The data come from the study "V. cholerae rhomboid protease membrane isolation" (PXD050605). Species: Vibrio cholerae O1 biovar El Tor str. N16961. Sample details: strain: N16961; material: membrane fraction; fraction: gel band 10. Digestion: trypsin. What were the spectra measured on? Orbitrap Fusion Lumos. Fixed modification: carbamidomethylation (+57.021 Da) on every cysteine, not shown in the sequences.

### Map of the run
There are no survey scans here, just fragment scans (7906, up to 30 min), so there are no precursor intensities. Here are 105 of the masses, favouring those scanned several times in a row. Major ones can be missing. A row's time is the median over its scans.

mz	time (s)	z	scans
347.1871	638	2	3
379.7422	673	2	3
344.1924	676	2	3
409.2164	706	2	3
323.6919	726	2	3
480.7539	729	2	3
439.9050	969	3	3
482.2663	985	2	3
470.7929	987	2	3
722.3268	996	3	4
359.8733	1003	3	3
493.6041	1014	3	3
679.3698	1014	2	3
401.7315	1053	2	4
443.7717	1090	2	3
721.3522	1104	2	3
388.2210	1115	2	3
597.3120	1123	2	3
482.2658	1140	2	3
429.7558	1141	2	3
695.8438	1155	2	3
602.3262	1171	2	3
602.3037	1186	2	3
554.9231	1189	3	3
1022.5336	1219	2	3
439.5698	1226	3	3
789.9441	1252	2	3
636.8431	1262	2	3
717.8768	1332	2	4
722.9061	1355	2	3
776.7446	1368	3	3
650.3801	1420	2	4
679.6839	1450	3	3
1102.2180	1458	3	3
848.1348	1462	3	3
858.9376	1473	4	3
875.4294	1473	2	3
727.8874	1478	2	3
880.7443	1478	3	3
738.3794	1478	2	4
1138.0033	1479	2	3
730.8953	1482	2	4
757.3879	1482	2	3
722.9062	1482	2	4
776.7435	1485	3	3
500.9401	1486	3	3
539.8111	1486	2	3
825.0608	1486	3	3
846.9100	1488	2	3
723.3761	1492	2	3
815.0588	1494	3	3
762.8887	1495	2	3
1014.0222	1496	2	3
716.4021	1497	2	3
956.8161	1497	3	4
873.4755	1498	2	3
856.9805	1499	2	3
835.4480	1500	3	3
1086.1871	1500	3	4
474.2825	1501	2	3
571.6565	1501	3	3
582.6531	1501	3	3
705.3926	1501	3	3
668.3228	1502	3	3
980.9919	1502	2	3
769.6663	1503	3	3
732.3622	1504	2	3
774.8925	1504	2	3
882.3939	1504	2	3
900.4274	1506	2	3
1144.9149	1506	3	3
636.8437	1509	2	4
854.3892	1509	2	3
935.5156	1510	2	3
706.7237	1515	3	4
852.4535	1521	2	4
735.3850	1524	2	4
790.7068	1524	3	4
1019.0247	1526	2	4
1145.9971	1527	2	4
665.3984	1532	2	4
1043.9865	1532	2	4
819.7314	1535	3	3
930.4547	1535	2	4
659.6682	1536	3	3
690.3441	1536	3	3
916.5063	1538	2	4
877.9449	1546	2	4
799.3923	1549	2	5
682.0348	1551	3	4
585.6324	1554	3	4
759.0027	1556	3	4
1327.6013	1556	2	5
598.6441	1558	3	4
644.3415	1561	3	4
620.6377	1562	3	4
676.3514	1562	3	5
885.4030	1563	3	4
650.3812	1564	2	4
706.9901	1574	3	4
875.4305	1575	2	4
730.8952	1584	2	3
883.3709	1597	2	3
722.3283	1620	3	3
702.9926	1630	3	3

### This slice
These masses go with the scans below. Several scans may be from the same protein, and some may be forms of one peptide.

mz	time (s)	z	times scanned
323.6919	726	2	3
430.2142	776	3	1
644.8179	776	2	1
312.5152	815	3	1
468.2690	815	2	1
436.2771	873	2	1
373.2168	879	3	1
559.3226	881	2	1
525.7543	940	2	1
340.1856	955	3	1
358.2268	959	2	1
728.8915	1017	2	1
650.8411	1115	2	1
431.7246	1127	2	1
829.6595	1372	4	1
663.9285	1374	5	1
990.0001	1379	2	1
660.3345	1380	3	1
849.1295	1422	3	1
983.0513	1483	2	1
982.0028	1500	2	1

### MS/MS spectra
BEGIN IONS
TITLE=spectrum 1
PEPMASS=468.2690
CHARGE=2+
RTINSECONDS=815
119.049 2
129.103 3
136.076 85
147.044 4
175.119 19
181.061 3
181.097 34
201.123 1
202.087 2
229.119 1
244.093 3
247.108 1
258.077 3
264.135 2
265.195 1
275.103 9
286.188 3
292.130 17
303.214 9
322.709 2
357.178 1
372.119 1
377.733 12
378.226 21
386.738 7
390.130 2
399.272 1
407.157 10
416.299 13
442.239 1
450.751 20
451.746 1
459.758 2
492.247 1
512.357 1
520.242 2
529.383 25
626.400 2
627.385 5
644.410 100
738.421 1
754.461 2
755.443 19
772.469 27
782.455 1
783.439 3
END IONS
What each peak is: y1 at 175.119, y2 at 303.214, y3 at 416.299, y4 at 529.383, y4++ at 265.195, y5 at 644.410, y5++ at 322.709, y6 at 772.469, y6++ at 386.738, b2 at 292.130, b3 at 407.157, b4 at 520.242, y2-NH3 at 286.188, y3-NH3 at 399.272, y4-NH3 at 512.357, y5-H2O at 626.400, y5-NH3 at 627.385, y6-H2O at 754.461, y6-NH3 at 755.443, y6-H2O++ at 377.733, y6-NH3++ at 378.226, b2-NH3 at 275.103, b3-NH3 at 390.130, a2 at 264.135, a4 at 492.247, prec-NH3++ at 459.758, DL-CO internal at 201.123, DL internal at 229.119, QD internal at 244.093, QDL internal at 357.178, imm Y at 136.076
Candidates, best first:
1) YQDLIKR	99%
Protein: Small ribosomal subunit protein uS15 (rpsO, Q9KU77)

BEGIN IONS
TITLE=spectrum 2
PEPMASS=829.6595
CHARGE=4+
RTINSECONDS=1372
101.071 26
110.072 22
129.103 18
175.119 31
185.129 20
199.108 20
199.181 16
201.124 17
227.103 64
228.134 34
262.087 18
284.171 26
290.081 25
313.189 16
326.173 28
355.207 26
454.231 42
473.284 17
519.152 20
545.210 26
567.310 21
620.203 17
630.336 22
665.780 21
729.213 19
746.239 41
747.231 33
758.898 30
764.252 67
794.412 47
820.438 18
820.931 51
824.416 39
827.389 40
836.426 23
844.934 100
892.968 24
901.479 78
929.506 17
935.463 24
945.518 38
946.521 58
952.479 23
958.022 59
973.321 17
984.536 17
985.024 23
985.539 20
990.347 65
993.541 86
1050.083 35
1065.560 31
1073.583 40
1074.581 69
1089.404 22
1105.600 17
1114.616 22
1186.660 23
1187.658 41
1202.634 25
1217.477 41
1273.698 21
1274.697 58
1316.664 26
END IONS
What each peak is: y2 at 284.171, y3 at 355.207, y5 at 630.336, y7 at 824.416, y8 at 952.479, y9 at 1065.560, y10 at 1202.634, y11 at 1316.664, y13++ at 758.898, y14++ at 794.412, y15++ at 844.934, y16++ at 901.479, y17++ at 958.022, y18++ at 993.541, y19++ at 1050.083, b2 at 290.081, b4 at 519.152, b5 at 620.203, b7 at 764.252, b9 at 990.347, b10 at 1089.404, b11 at 1217.477, y1-H2O at 129.103, y8-NH3 at 935.463, y15-NH3++ at 836.426, y16-NH3++ at 892.968, y18-H2O++ at 984.536, y18-NH3++ at 985.024, y20-NH3++ at 1105.600, b7-H2O at 746.239, b7-NH3 at 747.231, b9-NH3 at 973.321, a2 at 262.087, IA internal at 185.129, PE-CO internal at 199.108, SI internal at 201.124, PE internal at 227.103, VQ internal at 228.134, QIA internal at 313.189, PEV internal at 326.173, PEVQ internal at 454.231, imm Q at 101.071, imm H at 110.072
Candidates, best first:
1) CENDTGSPEVQIALLTASINHLQGHFQAHK	99%
Protein: Small ribosomal subunit protein uS15 (rpsO, Q9KU77)

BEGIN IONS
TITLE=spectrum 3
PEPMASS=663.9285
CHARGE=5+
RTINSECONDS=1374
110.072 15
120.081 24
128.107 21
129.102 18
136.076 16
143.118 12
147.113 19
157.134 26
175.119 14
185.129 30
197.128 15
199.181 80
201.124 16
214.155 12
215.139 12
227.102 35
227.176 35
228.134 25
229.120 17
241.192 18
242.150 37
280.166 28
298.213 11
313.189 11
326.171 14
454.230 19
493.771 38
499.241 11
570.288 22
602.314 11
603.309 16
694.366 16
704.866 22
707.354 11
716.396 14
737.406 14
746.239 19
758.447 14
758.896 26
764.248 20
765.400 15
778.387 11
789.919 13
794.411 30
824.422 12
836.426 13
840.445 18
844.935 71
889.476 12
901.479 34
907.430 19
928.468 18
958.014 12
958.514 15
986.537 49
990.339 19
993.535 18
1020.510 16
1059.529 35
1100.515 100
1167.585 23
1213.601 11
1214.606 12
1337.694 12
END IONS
The same neutral mass as scan 2, in a different charge state and at about the same time. The peaks in common include that scan's b9, y7, y13++, y14++, y15++, y16++, y17++ and y18++.
What each peak is: y1 at 147.113, y7 at 824.422, y13++ at 758.896, y14++ at 794.411, y15++ at 844.935, y16++ at 901.479, y17++ at 958.014, y18++ at 993.535, b7 at 764.248, b9 at 990.339, y1-H2O at 129.102, y15-NH3++ at 836.426, b7-H2O at 746.239, IAL internal at 298.213, QIA internal at 313.189, PEV internal at 326.171, PEVQ internal at 454.230, imm H at 110.072, imm F at 120.081, y17++ iso1 at 958.514
Candidates, best first:
1) CENDTGSPEVQIALLTASINHLQGHFQAHK	90%
Protein: Small ribosomal subunit protein uS15 (rpsO, Q9KU77)

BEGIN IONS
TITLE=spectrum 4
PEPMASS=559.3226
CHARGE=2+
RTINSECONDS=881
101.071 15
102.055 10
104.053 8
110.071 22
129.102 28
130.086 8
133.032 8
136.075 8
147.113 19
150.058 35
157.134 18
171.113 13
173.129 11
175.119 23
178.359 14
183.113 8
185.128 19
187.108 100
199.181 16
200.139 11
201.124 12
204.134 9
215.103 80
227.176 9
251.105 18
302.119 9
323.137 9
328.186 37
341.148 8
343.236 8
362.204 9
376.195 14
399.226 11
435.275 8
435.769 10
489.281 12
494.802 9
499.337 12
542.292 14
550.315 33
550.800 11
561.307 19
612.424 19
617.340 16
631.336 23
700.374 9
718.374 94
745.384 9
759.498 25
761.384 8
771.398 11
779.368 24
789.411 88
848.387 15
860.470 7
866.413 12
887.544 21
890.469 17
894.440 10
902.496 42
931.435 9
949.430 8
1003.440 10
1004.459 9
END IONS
What each peak is: y1 at 147.113, y3 at 343.236, y4 at 499.337, y5 at 612.424, y6 at 759.498, y7 at 887.544, y8++ at 494.802, y1-H2O at 129.102, y1-NH3 at 130.086, y7-NH3++ at 435.769, b3-H2O at 341.148, a1 at 102.055, prec-H2O++ at 550.315, imm Q at 101.071
Candidates, best first:
1) ETQFIRPVK	99%
Protein: Glycine--tRNA ligase beta subunit (glyS, Q9KVW8)
Likely interfering peptide: DVLASAPTGTGK [z=2] - y2 at 204.134, b2 at 215.103, b3 at 328.186, y4 at 362.204, b4 at 399.226, y8 at 718.374, y9 at 789.411, y10 at 902.496

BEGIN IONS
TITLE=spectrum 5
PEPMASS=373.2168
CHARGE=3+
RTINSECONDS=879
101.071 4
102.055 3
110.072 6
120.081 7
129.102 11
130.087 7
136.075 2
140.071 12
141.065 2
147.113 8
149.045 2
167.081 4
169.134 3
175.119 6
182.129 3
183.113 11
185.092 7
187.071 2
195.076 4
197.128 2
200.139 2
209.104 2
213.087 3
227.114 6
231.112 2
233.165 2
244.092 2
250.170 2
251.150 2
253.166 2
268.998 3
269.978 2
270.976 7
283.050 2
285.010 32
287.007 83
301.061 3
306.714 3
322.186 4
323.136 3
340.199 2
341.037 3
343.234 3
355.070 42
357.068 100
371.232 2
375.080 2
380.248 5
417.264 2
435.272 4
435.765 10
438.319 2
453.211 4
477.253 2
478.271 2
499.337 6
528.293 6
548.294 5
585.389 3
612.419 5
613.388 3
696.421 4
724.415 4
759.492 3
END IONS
Same neutral mass as scan 4, at another charge and at about the same time. Recurring here: that scan's y1, y3, y4, y5 and y6.
What each peak is: y1 at 147.113, y3 at 343.234, y4 at 499.337, y4++ at 250.170, y5 at 612.419, y5++ at 306.714, y6 at 759.492, y6++ at 380.248, y1-H2O at 129.102, y1-NH3 at 130.087, y7-NH3++ at 435.765, b2-H2O at 213.087, a1 at 102.055, imm Q at 101.071, imm F at 120.081
Candidates, best first:
1) ETQFIRPVK	90%
Protein: Glycine--tRNA ligase beta subunit (glyS, Q9KVW8)

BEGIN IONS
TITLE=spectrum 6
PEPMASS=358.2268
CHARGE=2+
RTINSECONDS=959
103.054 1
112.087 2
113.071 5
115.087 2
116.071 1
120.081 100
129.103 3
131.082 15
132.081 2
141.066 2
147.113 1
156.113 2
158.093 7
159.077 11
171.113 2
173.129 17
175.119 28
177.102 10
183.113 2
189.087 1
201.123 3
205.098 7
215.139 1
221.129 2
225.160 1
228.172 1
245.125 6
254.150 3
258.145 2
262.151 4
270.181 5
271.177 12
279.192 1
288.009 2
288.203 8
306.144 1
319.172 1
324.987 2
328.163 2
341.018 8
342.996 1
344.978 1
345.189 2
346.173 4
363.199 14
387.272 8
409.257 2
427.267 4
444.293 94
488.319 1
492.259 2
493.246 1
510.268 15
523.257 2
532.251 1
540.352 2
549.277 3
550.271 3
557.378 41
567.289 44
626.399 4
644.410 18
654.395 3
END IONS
What each peak is: y1 at 175.119, y2 at 288.203, y3 at 387.272, y4 at 444.293, y5 at 557.378, y5++ at 279.192, y6 at 644.410, b2 at 159.077, y1-NH3 at 158.093, y2-NH3 at 271.177, y4-NH3 at 427.267, y5-NH3 at 540.352, y6-H2O at 626.399, b2-H2O at 141.066, b3-H2O at 254.150, a2 at 131.082, LG internal at 171.113, SL-CO internal at 173.129, SL-H2O internal at 183.113, SL internal at 201.123, SLG internal at 258.145, LGV internal at 270.181, imm R-NH3 at 112.087
Candidates, best first:
1) ASLGVLR	99%
Protein: Glycine--tRNA ligase beta subunit (glyS, Q9KVW8)

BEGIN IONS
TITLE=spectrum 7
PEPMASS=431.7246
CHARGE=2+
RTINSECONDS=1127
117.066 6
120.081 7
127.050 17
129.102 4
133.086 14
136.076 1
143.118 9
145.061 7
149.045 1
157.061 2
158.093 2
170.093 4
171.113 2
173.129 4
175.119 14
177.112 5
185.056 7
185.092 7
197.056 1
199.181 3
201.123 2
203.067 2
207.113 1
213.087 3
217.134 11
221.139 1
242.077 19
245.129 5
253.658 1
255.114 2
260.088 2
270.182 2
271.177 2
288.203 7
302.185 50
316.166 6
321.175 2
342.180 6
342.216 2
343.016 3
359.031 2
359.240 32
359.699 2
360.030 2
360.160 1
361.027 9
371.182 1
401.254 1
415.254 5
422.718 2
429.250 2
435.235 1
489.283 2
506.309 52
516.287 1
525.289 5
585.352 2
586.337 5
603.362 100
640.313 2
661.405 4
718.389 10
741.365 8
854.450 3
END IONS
What each peak is: y1 at 175.119, y2 at 288.203, y3 at 359.240, y4 at 506.309, y4++ at 253.658, y5 at 603.362, y5++ at 302.185, y6 at 718.389, y6++ at 359.699, b2 at 145.061, b3 at 260.088, y1-NH3 at 158.093, y2-NH3 at 271.177, y3-NH3 at 342.216, y4-NH3 at 489.283, y5-NH3 at 586.337, b2-H2O at 127.050, b3-H2O at 242.077, a2 at 117.066, prec-H2O++ at 422.718, SD-H2O internal at 185.056, DP-CO internal at 185.092, SD internal at 203.067, DP internal at 213.087, PF-CO internal at 217.134, PF internal at 245.129, PFA internal at 316.166, PFAL internal at 429.250, imm F at 120.081
Candidates, best first:
1) GSDPFALR	99%
Protein: Glycine--tRNA ligase beta subunit (glyS, Q9KVW8)

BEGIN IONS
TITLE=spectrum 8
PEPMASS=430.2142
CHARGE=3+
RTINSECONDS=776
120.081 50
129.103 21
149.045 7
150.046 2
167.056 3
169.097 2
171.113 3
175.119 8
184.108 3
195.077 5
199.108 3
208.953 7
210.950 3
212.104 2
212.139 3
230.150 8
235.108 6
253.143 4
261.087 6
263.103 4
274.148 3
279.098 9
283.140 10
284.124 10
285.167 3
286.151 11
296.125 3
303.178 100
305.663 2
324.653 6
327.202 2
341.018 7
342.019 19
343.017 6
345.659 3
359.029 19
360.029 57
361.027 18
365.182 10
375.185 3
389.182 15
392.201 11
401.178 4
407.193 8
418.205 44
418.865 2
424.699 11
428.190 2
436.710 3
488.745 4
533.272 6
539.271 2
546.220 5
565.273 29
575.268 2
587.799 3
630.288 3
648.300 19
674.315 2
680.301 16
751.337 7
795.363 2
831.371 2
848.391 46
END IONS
What each peak is: y1 at 175.119, y2 at 303.178, y3 at 418.205, y4 at 565.273, y4++ at 283.140, y5 at 680.301, y6 at 751.337, y7 at 848.391, y7++ at 424.699, y8++ at 488.745, y9++ at 539.271, y10++ at 587.799, y10+++ at 392.201, b2 at 212.104, y2-H2O at 285.167, y2-NH3 at 286.151, y3-NH3 at 401.178, y7-NH3 at 831.371, b2-NH3 at 195.077, b3-NH3 at 296.125, a2 at 184.108, PA internal at 169.097, PT-CO internal at 171.113, PT internal at 199.108, TK-H2O internal at 212.139, TK internal at 230.150, DF-CO internal at 235.108, DF internal at 263.103, PAD internal at 284.124, PTK internal at 327.202, PADFD internal at 546.220, imm F at 120.081
Candidates, best first:
1) NPTKPADFDQR	99%
Protein: Glycine--tRNA ligase beta subunit (glyS, Q9KVW8)

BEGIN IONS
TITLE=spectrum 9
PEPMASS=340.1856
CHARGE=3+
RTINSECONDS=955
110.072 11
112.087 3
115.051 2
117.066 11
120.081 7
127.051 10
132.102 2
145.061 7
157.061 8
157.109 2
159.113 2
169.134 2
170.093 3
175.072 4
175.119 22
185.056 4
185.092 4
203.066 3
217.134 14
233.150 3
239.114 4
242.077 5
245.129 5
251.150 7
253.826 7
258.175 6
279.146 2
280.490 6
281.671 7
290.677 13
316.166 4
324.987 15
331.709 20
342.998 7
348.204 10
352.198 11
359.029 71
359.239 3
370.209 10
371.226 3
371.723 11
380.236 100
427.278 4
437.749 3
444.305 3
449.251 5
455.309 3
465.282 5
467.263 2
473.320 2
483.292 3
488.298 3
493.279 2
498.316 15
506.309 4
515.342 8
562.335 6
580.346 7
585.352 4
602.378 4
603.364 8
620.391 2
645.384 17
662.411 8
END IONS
Relative to scan 7, this peptide measures about 156.10 Da heavier. Shared peaks include scan 7's b2 and y1. Moved by the same mass, divided by the ion's charge: scan 7's y2 to 444.305 (y3 here), y3 to 515.342 (y4 here), y4 to 662.411 (y5 here), y4++ to 331.709 (y5++ here), y5++ to 380.236 (y6++ here).
What each peak is: y1 at 175.119, y3 at 444.305, y4 at 515.342, y4++ at 258.175, y5 at 662.411, y5++ at 331.709, y6++ at 380.236, y6+++ at 253.826, y7++ at 437.749, b2 at 145.061, y1-H2O at 157.109, y3-NH3 at 427.278, y4-NH3 at 498.316, y5-NH3 at 645.384, y6-NH3++ at 371.723, b2-H2O at 127.051, b3-H2O at 242.077, a2 at 117.066, SD-CO internal at 175.072, SD-H2O internal at 185.056, SD internal at 203.066, PF-CO internal at 217.134, PF internal at 245.129, PFA internal at 316.166, FALR internal at 488.298, PFALR internal at 585.352, imm R-NH3 at 112.087, imm F at 120.081
Candidates, best first:
1) GSDPFALRR	99%
Protein: Glycine--tRNA ligase beta subunit (glyS, Q9KVW8)

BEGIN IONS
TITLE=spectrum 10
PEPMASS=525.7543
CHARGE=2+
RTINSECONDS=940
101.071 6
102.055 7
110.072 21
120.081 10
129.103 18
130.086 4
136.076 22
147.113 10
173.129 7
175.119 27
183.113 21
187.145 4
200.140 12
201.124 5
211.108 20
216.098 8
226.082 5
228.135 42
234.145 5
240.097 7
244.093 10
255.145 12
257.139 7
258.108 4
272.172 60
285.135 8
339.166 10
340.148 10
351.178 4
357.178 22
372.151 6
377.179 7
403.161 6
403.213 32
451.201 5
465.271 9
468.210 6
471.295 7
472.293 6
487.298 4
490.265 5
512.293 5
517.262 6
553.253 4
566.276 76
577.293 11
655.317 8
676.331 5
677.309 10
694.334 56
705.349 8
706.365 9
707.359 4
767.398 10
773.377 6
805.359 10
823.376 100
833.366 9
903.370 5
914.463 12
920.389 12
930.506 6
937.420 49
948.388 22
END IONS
What each peak is: y1 at 175.119, y2 at 272.172, y3 at 403.213, y4 at 566.276, y5 at 694.334, y6 at 823.376, y7 at 937.420, b2 at 228.135, b3 at 357.178, y2-NH3 at 255.145, y5-NH3 at 677.309, y6-H2O at 805.359, y7-NH3 at 920.389, b2-NH3 at 211.108, b3-H2O at 339.166, b3-NH3 at 340.148, b4-NH3 at 468.210, a2 at 200.140, NE-CO internal at 216.098, NE-H2O internal at 226.082, EQ-H2O internal at 240.097, NE internal at 244.093, EQ internal at 258.108, NEQ internal at 372.151, imm Q at 101.071, imm E at 102.055, imm Y at 136.076
Candidates, best first:
1) LNEQYMPR	99%
Protein: Glycine--tRNA ligase beta subunit (glyS, Q9KVW8)

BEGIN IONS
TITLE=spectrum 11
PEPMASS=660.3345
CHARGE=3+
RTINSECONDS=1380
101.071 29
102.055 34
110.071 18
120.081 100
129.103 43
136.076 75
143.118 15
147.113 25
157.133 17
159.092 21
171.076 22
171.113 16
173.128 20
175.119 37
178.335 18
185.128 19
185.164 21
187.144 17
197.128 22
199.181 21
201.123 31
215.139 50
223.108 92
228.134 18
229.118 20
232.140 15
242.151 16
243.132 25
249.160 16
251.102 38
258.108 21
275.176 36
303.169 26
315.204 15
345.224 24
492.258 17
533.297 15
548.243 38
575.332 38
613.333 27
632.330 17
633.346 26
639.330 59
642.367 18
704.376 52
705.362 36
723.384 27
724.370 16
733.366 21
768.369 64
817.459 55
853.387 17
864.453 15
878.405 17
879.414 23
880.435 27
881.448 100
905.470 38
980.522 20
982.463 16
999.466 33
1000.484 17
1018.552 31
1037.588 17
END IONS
What each peak is: y1 at 175.119, y2 at 232.140, y3 at 345.224, y4 at 492.258, y5 at 639.330, y6 at 768.369, y7 at 881.448, y8 at 980.522, y12++ at 733.366, b2 at 215.139, b6 at 613.333, b9 at 999.466, y5-CH4SO at 575.332, y6-CH4SO at 704.376, y7-CH4SO at 817.459, b2-H2O at 197.128, b7-H2O at 724.370, b9-NH3 at 982.463, a2 at 187.144, imm Q at 101.071, imm E at 102.055, imm F at 120.081
Candidates, best first:
1) LTNANVEQEVIEFM[Oxidation]LGR	99%
Protein: Glycine--tRNA ligase beta subunit (glyS, Q9KVW8)

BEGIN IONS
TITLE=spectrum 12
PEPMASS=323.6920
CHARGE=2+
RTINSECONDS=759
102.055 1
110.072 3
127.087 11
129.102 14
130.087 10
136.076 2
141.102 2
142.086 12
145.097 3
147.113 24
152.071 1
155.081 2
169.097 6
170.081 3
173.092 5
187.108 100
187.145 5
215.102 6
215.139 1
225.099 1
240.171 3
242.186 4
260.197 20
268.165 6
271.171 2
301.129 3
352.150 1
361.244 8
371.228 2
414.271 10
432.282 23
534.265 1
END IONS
What each peak is: -
Candidates, best first: no peptide assigned

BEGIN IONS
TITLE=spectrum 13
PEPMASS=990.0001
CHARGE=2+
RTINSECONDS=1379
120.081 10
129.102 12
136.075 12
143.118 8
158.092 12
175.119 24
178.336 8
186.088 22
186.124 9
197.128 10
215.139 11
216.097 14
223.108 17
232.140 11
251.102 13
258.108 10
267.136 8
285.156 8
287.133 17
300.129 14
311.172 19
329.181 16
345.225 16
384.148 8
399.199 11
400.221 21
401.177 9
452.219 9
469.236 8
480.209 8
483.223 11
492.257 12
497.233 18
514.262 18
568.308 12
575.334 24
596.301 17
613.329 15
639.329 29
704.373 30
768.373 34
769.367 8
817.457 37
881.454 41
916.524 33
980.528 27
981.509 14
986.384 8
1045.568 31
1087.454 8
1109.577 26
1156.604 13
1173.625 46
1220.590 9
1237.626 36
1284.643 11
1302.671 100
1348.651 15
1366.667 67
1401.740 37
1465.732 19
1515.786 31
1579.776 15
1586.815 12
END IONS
The same neutral mass as scan 11, at another charge and at about the same time. Shared peaks include that scan's y1, y2, y3, y4, y5, y6, y7 and y8.
What each peak is: y1 at 175.119, y2 at 232.140, y3 at 345.225, y4 at 492.257, y5 at 639.329, y6 at 768.373, y7 at 881.454, y8 at 980.528, y9 at 1109.577, y10 at 1237.626, y11 at 1366.667, y12 at 1465.732, y13 at 1579.776, b2 at 215.139, b3 at 329.181, b4 at 400.221, b5 at 514.262, b6 at 613.329, y1-NH3 at 158.092, y5-CH4SO at 575.334, y6-CH4SO at 704.373, y7-CH4SO at 817.457, y8-CH4SO at 916.524, y9-CH4SO at 1045.568, y10-CH4SO at 1173.625, y10-NH3 at 1220.590, y11-CH4SO at 1302.671, y11-H2O at 1348.651, y12-CH4SO at 1401.740, y13-CH4SO at 1515.786, y14-CH4SO at 1586.815, b2-H2O at 197.128, b3-H2O at 311.172, b5-NH3 at 497.233, b6-NH3 at 596.301, NA internal at 186.088, TN internal at 216.097, EQ internal at 258.108, ANV internal at 285.156, TNA internal at 287.133, NAN internal at 300.129, NANV internal at 399.199, TNAN internal at 401.177, imm F at 120.081
Candidates, best first:
1) LTNANVEQEVIEFM[Oxidation]LGR	99%
Protein: Glycine--tRNA ligase beta subunit (glyS, Q9KVW8)

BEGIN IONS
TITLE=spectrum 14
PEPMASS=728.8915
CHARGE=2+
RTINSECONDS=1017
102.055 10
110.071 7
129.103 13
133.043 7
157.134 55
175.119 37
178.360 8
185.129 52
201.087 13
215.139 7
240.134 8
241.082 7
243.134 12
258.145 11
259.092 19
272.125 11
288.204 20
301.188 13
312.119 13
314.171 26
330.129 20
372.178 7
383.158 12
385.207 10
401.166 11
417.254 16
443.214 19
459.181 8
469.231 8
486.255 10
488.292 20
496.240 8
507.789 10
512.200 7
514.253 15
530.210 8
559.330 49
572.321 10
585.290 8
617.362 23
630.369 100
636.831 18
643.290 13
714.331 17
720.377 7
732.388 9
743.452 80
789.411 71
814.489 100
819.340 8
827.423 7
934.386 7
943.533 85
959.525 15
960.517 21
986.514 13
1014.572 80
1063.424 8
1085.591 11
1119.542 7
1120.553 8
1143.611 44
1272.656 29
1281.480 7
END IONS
What each peak is: y1 at 175.119, y3 at 417.254, y4 at 488.292, y5 at 559.330, y6 at 630.369, y7 at 743.452, y8 at 814.489, y9 at 943.533, y10 at 1014.572, y10++ at 507.789, y11 at 1143.611, y12 at 1272.656, y12++ at 636.831, b2 at 185.129, b3 at 314.171, b4 at 443.214, b5 at 514.253, b6 at 643.290, b7 at 714.331, b5-H2O at 496.240, a2 at 157.134, a5 at 486.255, prec-NH3++ at 720.377, EA internal at 201.087, LE-CO internal at 215.139, EE-H2O internal at 241.082, LE internal at 243.134, EE internal at 259.092, AEA internal at 272.125, EEA-H2O internal at 312.119, EEA internal at 330.129, LEE internal at 372.178, AEAL internal at 385.207, EAEA internal at 401.166, imm E at 102.055
Candidates, best first:
1) ALEEAEALAAANKR	99%
Protein: Glycine--tRNA ligase beta subunit (glyS, Q9KVW8)
Likely interfering peptide: GVTLVEEVKAEPGK [z=2] - b3 at 258.145, y3 at 301.188, y9 at 986.514, y10 at 1085.591

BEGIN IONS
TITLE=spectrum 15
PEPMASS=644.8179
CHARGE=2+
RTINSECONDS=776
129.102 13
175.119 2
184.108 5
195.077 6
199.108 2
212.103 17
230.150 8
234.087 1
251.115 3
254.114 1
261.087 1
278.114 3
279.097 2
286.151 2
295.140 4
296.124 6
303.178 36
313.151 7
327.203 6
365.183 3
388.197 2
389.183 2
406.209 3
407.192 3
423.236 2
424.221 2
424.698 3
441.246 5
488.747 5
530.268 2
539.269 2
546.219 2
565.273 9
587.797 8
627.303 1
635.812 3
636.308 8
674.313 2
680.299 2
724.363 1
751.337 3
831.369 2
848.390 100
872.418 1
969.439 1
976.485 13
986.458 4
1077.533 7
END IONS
The same neutral mass as scan 8, in a different charge state and at about the same time. Recurring here: that scan's y4, y5, y6, y7, y7++, y8++, y9++ and y10++.
What each peak is: y1 at 175.119, y2 at 303.178, y4 at 565.273, y5 at 680.299, y6 at 751.337, y7 at 848.390, y7++ at 424.698, y8 at 976.485, y8++ at 488.747, y9 at 1077.533, y9++ at 539.269, y10++ at 587.797, b2 at 212.103, b3 at 313.151, b4 at 441.246, b7 at 724.363, b9 at 986.458, y2-NH3 at 286.151, y7-NH3 at 831.369, y9-H2O++ at 530.268, b2-NH3 at 195.077, b3-H2O at 295.140, b3-NH3 at 296.124, b4-H2O at 423.236, b4-NH3 at 424.221, b9-NH3 at 969.439, a2 at 184.108, prec-H2O++ at 635.812, prec-NH3++ at 636.308, PT internal at 199.108, TK internal at 230.150, PTK internal at 327.203, PADFD internal at 546.219
Candidates, best first:
1) NPTKPADFDQR	99%
Protein: Glycine--tRNA ligase beta subunit (glyS, Q9KVW8)

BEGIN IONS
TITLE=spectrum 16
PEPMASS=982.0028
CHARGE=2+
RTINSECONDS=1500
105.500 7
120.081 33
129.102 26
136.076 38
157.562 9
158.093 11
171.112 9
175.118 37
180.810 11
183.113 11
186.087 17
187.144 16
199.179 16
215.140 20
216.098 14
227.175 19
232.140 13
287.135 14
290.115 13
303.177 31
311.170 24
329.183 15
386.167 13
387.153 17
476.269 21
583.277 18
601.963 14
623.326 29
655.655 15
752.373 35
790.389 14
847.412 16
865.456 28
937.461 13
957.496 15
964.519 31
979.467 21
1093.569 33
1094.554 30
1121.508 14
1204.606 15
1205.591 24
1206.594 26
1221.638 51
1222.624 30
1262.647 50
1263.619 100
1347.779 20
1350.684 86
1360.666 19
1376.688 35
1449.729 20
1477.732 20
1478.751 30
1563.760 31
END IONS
Relative to scan 11, this peptide measures about 15.99 Da lighter. The peaks in common include scan 11's b2, y1 and y2. Shifted by that mass: that scan's y4 to 476.269, y5 to 623.326, y6 to 752.373, y7 to 865.456, y8 to 964.519.
What each peak is: y1 at 175.118, y2 at 232.140, y4 at 476.269, y5 at 623.326, y6 at 752.373, y7 at 865.456, y8 at 964.519, y9 at 1093.569, y10 at 1221.638, y11 at 1350.684, y12 at 1449.729, y13 at 1563.760, b2 at 215.140, b3 at 329.183, y1-NH3 at 158.093, y10-NH3 at 1204.606, b3-H2O at 311.170, a2 at 187.144, LG internal at 171.112, NA internal at 186.087, TN internal at 216.098, TNA internal at 287.135, EQE internal at 387.153, imm F at 120.081
Candidates, best first:
1) LTNANVEQEVIEFMLGR	99%
Protein: Glycine--tRNA ligase beta subunit (glyS, Q9KVW8)

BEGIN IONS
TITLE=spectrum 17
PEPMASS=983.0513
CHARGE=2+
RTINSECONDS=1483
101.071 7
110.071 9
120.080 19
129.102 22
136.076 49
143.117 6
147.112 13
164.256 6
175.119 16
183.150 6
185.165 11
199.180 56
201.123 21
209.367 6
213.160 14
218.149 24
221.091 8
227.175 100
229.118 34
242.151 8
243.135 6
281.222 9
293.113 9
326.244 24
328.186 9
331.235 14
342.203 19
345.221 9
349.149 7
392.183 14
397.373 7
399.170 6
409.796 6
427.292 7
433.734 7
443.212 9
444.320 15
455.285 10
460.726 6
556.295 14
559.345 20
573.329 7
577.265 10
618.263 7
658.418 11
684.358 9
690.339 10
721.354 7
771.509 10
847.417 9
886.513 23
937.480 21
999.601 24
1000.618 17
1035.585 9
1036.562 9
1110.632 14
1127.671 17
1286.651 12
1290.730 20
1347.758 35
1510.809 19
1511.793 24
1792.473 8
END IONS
What each peak is: y1 at 147.112, y2 at 218.149, y3 at 331.235, y4 at 444.320, y5 at 559.345, y6 at 658.418, y7 at 771.509, y8 at 886.513, y9 at 999.601, y10 at 1127.671, y11 at 1290.730, y12 at 1347.758, y13 at 1510.809, b2 at 227.175, b3 at 326.244, b4 at 455.285, y1-H2O at 129.102, y2-NH3 at 201.123, y4-NH3 at 427.292, y10-NH3 at 1110.632, a2 at 199.180, LV-CO internal at 185.165, LV internal at 213.160, YG internal at 221.091, VE internal at 229.118, QL internal at 242.151, EY internal at 293.113, DLV internal at 328.186, LVE internal at 342.203, GYQ internal at 349.149, VEY internal at 392.183, DLVD internal at 443.212, imm Q at 101.071, imm Y at 136.076
Candidates, best first:
1) ILVEYGYQLDLVDLIAK	99%
Protein: Glycine--tRNA ligase beta subunit (glyS, Q9KVW8)

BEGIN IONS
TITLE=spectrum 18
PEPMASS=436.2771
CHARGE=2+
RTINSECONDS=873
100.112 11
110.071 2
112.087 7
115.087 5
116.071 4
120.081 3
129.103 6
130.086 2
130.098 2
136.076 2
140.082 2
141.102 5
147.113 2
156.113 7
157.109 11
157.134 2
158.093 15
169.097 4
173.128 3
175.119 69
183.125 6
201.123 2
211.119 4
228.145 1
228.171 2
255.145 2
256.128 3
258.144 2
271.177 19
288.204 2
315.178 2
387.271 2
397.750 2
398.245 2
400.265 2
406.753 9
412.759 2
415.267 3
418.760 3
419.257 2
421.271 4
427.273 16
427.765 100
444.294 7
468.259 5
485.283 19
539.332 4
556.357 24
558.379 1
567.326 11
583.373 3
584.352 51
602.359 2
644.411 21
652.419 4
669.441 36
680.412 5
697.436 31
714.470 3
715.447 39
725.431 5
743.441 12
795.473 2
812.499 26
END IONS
Relative to scan 6, this peptide measures about 156.10 Da heavier. Recurring here: that scan's y1, y2, y3, y4 and y6. Shifted by that mass: scan 6's b2 to 315.178 (b3 here).
What each peak is: y1 at 175.119, y2 at 288.204, y3 at 387.271, y4 at 444.294, y6 at 644.411, y7 at 715.447, b2 at 228.145, b3 at 315.178, b5 at 485.283, b6 at 584.352, b7 at 697.436, y1-H2O at 157.109, y1-NH3 at 158.093, y2-NH3 at 271.177, b2-NH3 at 211.119, b5-NH3 at 468.259, b6-NH3 at 567.326, b7-NH3 at 680.412, a6 at 556.357, a7 at 669.441, prec-H2O++ at 427.273, prec-NH3++ at 427.765, SL-CO internal at 173.128, SL internal at 201.123, SLG internal at 258.144, imm R-NH3 at 112.087
Candidates, best first:
1) RASLGVLR	99%
Protein: Glycine--tRNA ligase beta subunit (glyS, Q9KVW8)

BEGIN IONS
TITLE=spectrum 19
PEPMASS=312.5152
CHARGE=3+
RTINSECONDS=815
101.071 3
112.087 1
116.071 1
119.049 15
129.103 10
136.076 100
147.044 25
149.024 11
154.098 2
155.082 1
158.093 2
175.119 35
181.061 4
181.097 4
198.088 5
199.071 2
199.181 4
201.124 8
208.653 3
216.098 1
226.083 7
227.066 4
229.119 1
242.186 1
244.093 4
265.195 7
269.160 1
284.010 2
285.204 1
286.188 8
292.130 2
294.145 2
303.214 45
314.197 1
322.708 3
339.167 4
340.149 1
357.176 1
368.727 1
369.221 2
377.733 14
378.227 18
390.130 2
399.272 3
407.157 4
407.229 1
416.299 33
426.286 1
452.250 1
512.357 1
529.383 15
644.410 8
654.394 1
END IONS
The same neutral mass as scan 1, at another charge and at about the same time. Recurring here: that scan's b3, y1, y2, y3, y4, y4++, y5 and y5++.
What each peak is: y1 at 175.119, y2 at 303.214, y3 at 416.299, y3++ at 208.653, y4 at 529.383, y4++ at 265.195, y5 at 644.410, y5++ at 322.708, b2 at 292.130, b3 at 407.157, y1-NH3 at 158.093, y2-H2O at 285.204, y2-NH3 at 286.188, y3-NH3 at 399.272, y4-NH3 at 512.357, y5-NH3++ at 314.197, y6-H2O++ at 377.733, y6-NH3++ at 378.227, b3-NH3 at 390.130, DL-CO internal at 201.124, QD-CO internal at 216.098, DL internal at 229.119, IK internal at 242.186, QD internal at 244.093, QDL internal at 357.176, imm Q at 101.071, imm R-NH3 at 112.087, imm Y at 136.076
Candidates, best first:
1) YQDLIKR	99%
Protein: Small ribosomal subunit protein uS15 (rpsO, Q9KU77)

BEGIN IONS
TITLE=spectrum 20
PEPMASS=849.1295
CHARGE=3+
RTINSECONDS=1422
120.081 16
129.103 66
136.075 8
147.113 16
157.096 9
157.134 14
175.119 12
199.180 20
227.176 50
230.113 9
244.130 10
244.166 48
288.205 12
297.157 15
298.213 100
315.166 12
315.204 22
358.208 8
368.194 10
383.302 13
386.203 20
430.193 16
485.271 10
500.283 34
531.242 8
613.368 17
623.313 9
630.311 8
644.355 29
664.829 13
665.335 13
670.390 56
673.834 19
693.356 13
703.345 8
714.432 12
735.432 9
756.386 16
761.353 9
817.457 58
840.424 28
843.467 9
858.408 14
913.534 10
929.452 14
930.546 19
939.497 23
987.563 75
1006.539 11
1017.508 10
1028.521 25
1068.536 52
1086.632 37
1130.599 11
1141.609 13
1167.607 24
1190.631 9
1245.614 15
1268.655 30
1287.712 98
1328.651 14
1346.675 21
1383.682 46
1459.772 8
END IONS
What each peak is: y1 at 147.113, y2 at 244.166, y3 at 315.204, y5 at 500.283, y6 at 613.368, y7 at 670.390, y8 at 817.457, y9 at 930.546, y10 at 987.563, y11 at 1086.632, b2 at 157.096, b3 at 244.130, b4 at 315.166, b5 at 386.203, b6 at 485.271, b8 at 703.345, b11 at 1017.508, b12 at 1130.599, b13 at 1245.614, b13++ at 623.313, b14 at 1346.675, b14++ at 673.834, b4-H2O at 297.157, b5-H2O at 368.194, b14-H2O at 1328.651, b14-H2O++ at 664.829, a2 at 129.103, a5 at 358.208, SAA internal at 230.113, imm F at 120.081, b14-H2O++ iso1 at 665.335
Candidates, best first:
1) GVSAAVAM[Oxidation]ADKLDTIVGIFGIGQAPK	99%
Protein: Glycine--tRNA ligase beta subunit (glyS, Q9KVW8)

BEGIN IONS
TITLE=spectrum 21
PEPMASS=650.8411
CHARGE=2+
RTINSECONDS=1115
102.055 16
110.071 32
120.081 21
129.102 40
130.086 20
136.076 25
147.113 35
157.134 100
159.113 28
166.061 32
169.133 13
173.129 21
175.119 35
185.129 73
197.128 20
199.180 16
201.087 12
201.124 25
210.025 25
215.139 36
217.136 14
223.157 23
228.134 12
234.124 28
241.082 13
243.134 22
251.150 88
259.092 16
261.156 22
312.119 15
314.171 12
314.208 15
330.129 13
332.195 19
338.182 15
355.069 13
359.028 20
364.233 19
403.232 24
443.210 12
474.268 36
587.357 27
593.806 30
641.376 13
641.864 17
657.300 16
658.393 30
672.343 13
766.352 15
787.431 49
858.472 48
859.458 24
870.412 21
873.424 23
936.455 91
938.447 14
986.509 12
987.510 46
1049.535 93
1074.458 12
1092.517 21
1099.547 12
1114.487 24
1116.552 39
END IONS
Relative to scan 14, this peptide measures about 156.10 Da lighter. Shared peaks include scan 14's b2, b3 and b4. Moved by the same mass: that scan's y3 to 261.156 (y2 here), y4 to 332.195 (y3 here), y5 to 403.232 (y4 here), y6 to 474.268 (y5 here), y7 to 587.357 (y6 here).
What each peak is: y1 at 147.113, y2 at 261.156, y3 at 332.195, y4 at 403.232, y5 at 474.268, y6 at 587.357, y7 at 658.393, y8 at 787.431, y9 at 858.472, y10 at 987.510, y11 at 1116.552, b2 at 185.129, b3 at 314.171, b4 at 443.210, y1-H2O at 129.102, y1-NH3 at 130.086, a2 at 157.134, EEA-H2O internal at 312.119, EEA internal at 330.129, imm E at 102.055
Candidates, best first:
1) ALEEAEALAAANK	99%
Protein: Glycine--tRNA ligase beta subunit (glyS, Q9KVW8)

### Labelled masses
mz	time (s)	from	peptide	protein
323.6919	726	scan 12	unassigned	-
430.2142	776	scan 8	NPTKPADFDQR	glyS
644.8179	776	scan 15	NPTKPADFDQR	glyS
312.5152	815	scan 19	YQDLIKR	rpsO
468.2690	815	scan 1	YQDLIKR	rpsO
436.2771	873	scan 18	RASLGVLR	glyS
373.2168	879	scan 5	ETQFIRPVK	glyS
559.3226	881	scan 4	ETQFIRPVK	glyS
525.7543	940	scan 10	LNEQYMPR	glyS
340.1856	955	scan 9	GSDPFALRR	glyS
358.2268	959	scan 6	ASLGVLR	glyS
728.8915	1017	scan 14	ALEEAEALAAANKR	glyS
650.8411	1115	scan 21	ALEEAEALAAANK	glyS
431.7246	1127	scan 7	GSDPFALR	glyS
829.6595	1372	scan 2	CENDTGSPEVQIALLTASINHLQGHFQAHK	rpsO
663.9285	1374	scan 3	CENDTGSPEVQIALLTASINHLQGHFQAHK	rpsO
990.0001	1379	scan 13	LTNANVEQEVIEFM[Oxidation]LGR	glyS
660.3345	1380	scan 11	LTNANVEQEVIEFM[Oxidation]LGR	glyS
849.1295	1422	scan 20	GVSAAVAM[Oxidation]ADKLDTIVGIFGIGQAPK	glyS
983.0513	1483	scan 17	ILVEYGYQLDLVDLIAK	glyS
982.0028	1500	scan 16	LTNANVEQEVIEFMLGR	glyS

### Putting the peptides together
- Scans 1, 2, 3 and 19: 2 peptides of Small ribosomal subunit protein uS15 (rpsO, Q9KU77). These scans cover residues 18-47 and 78-84 of its 89 residues.
- Scans 4, 5, 6, 7, 8, 9, 10, 11, 13, 14, 15, 16, 17, 18, 20 and 21: 12 peptides of Glycine--tRNA ligase beta subunit (glyS, Q9KVW8). These scans cover residues 153-161, 429-436, 446-504, 513-529, 551-561 and 570-583 of its 688 residues.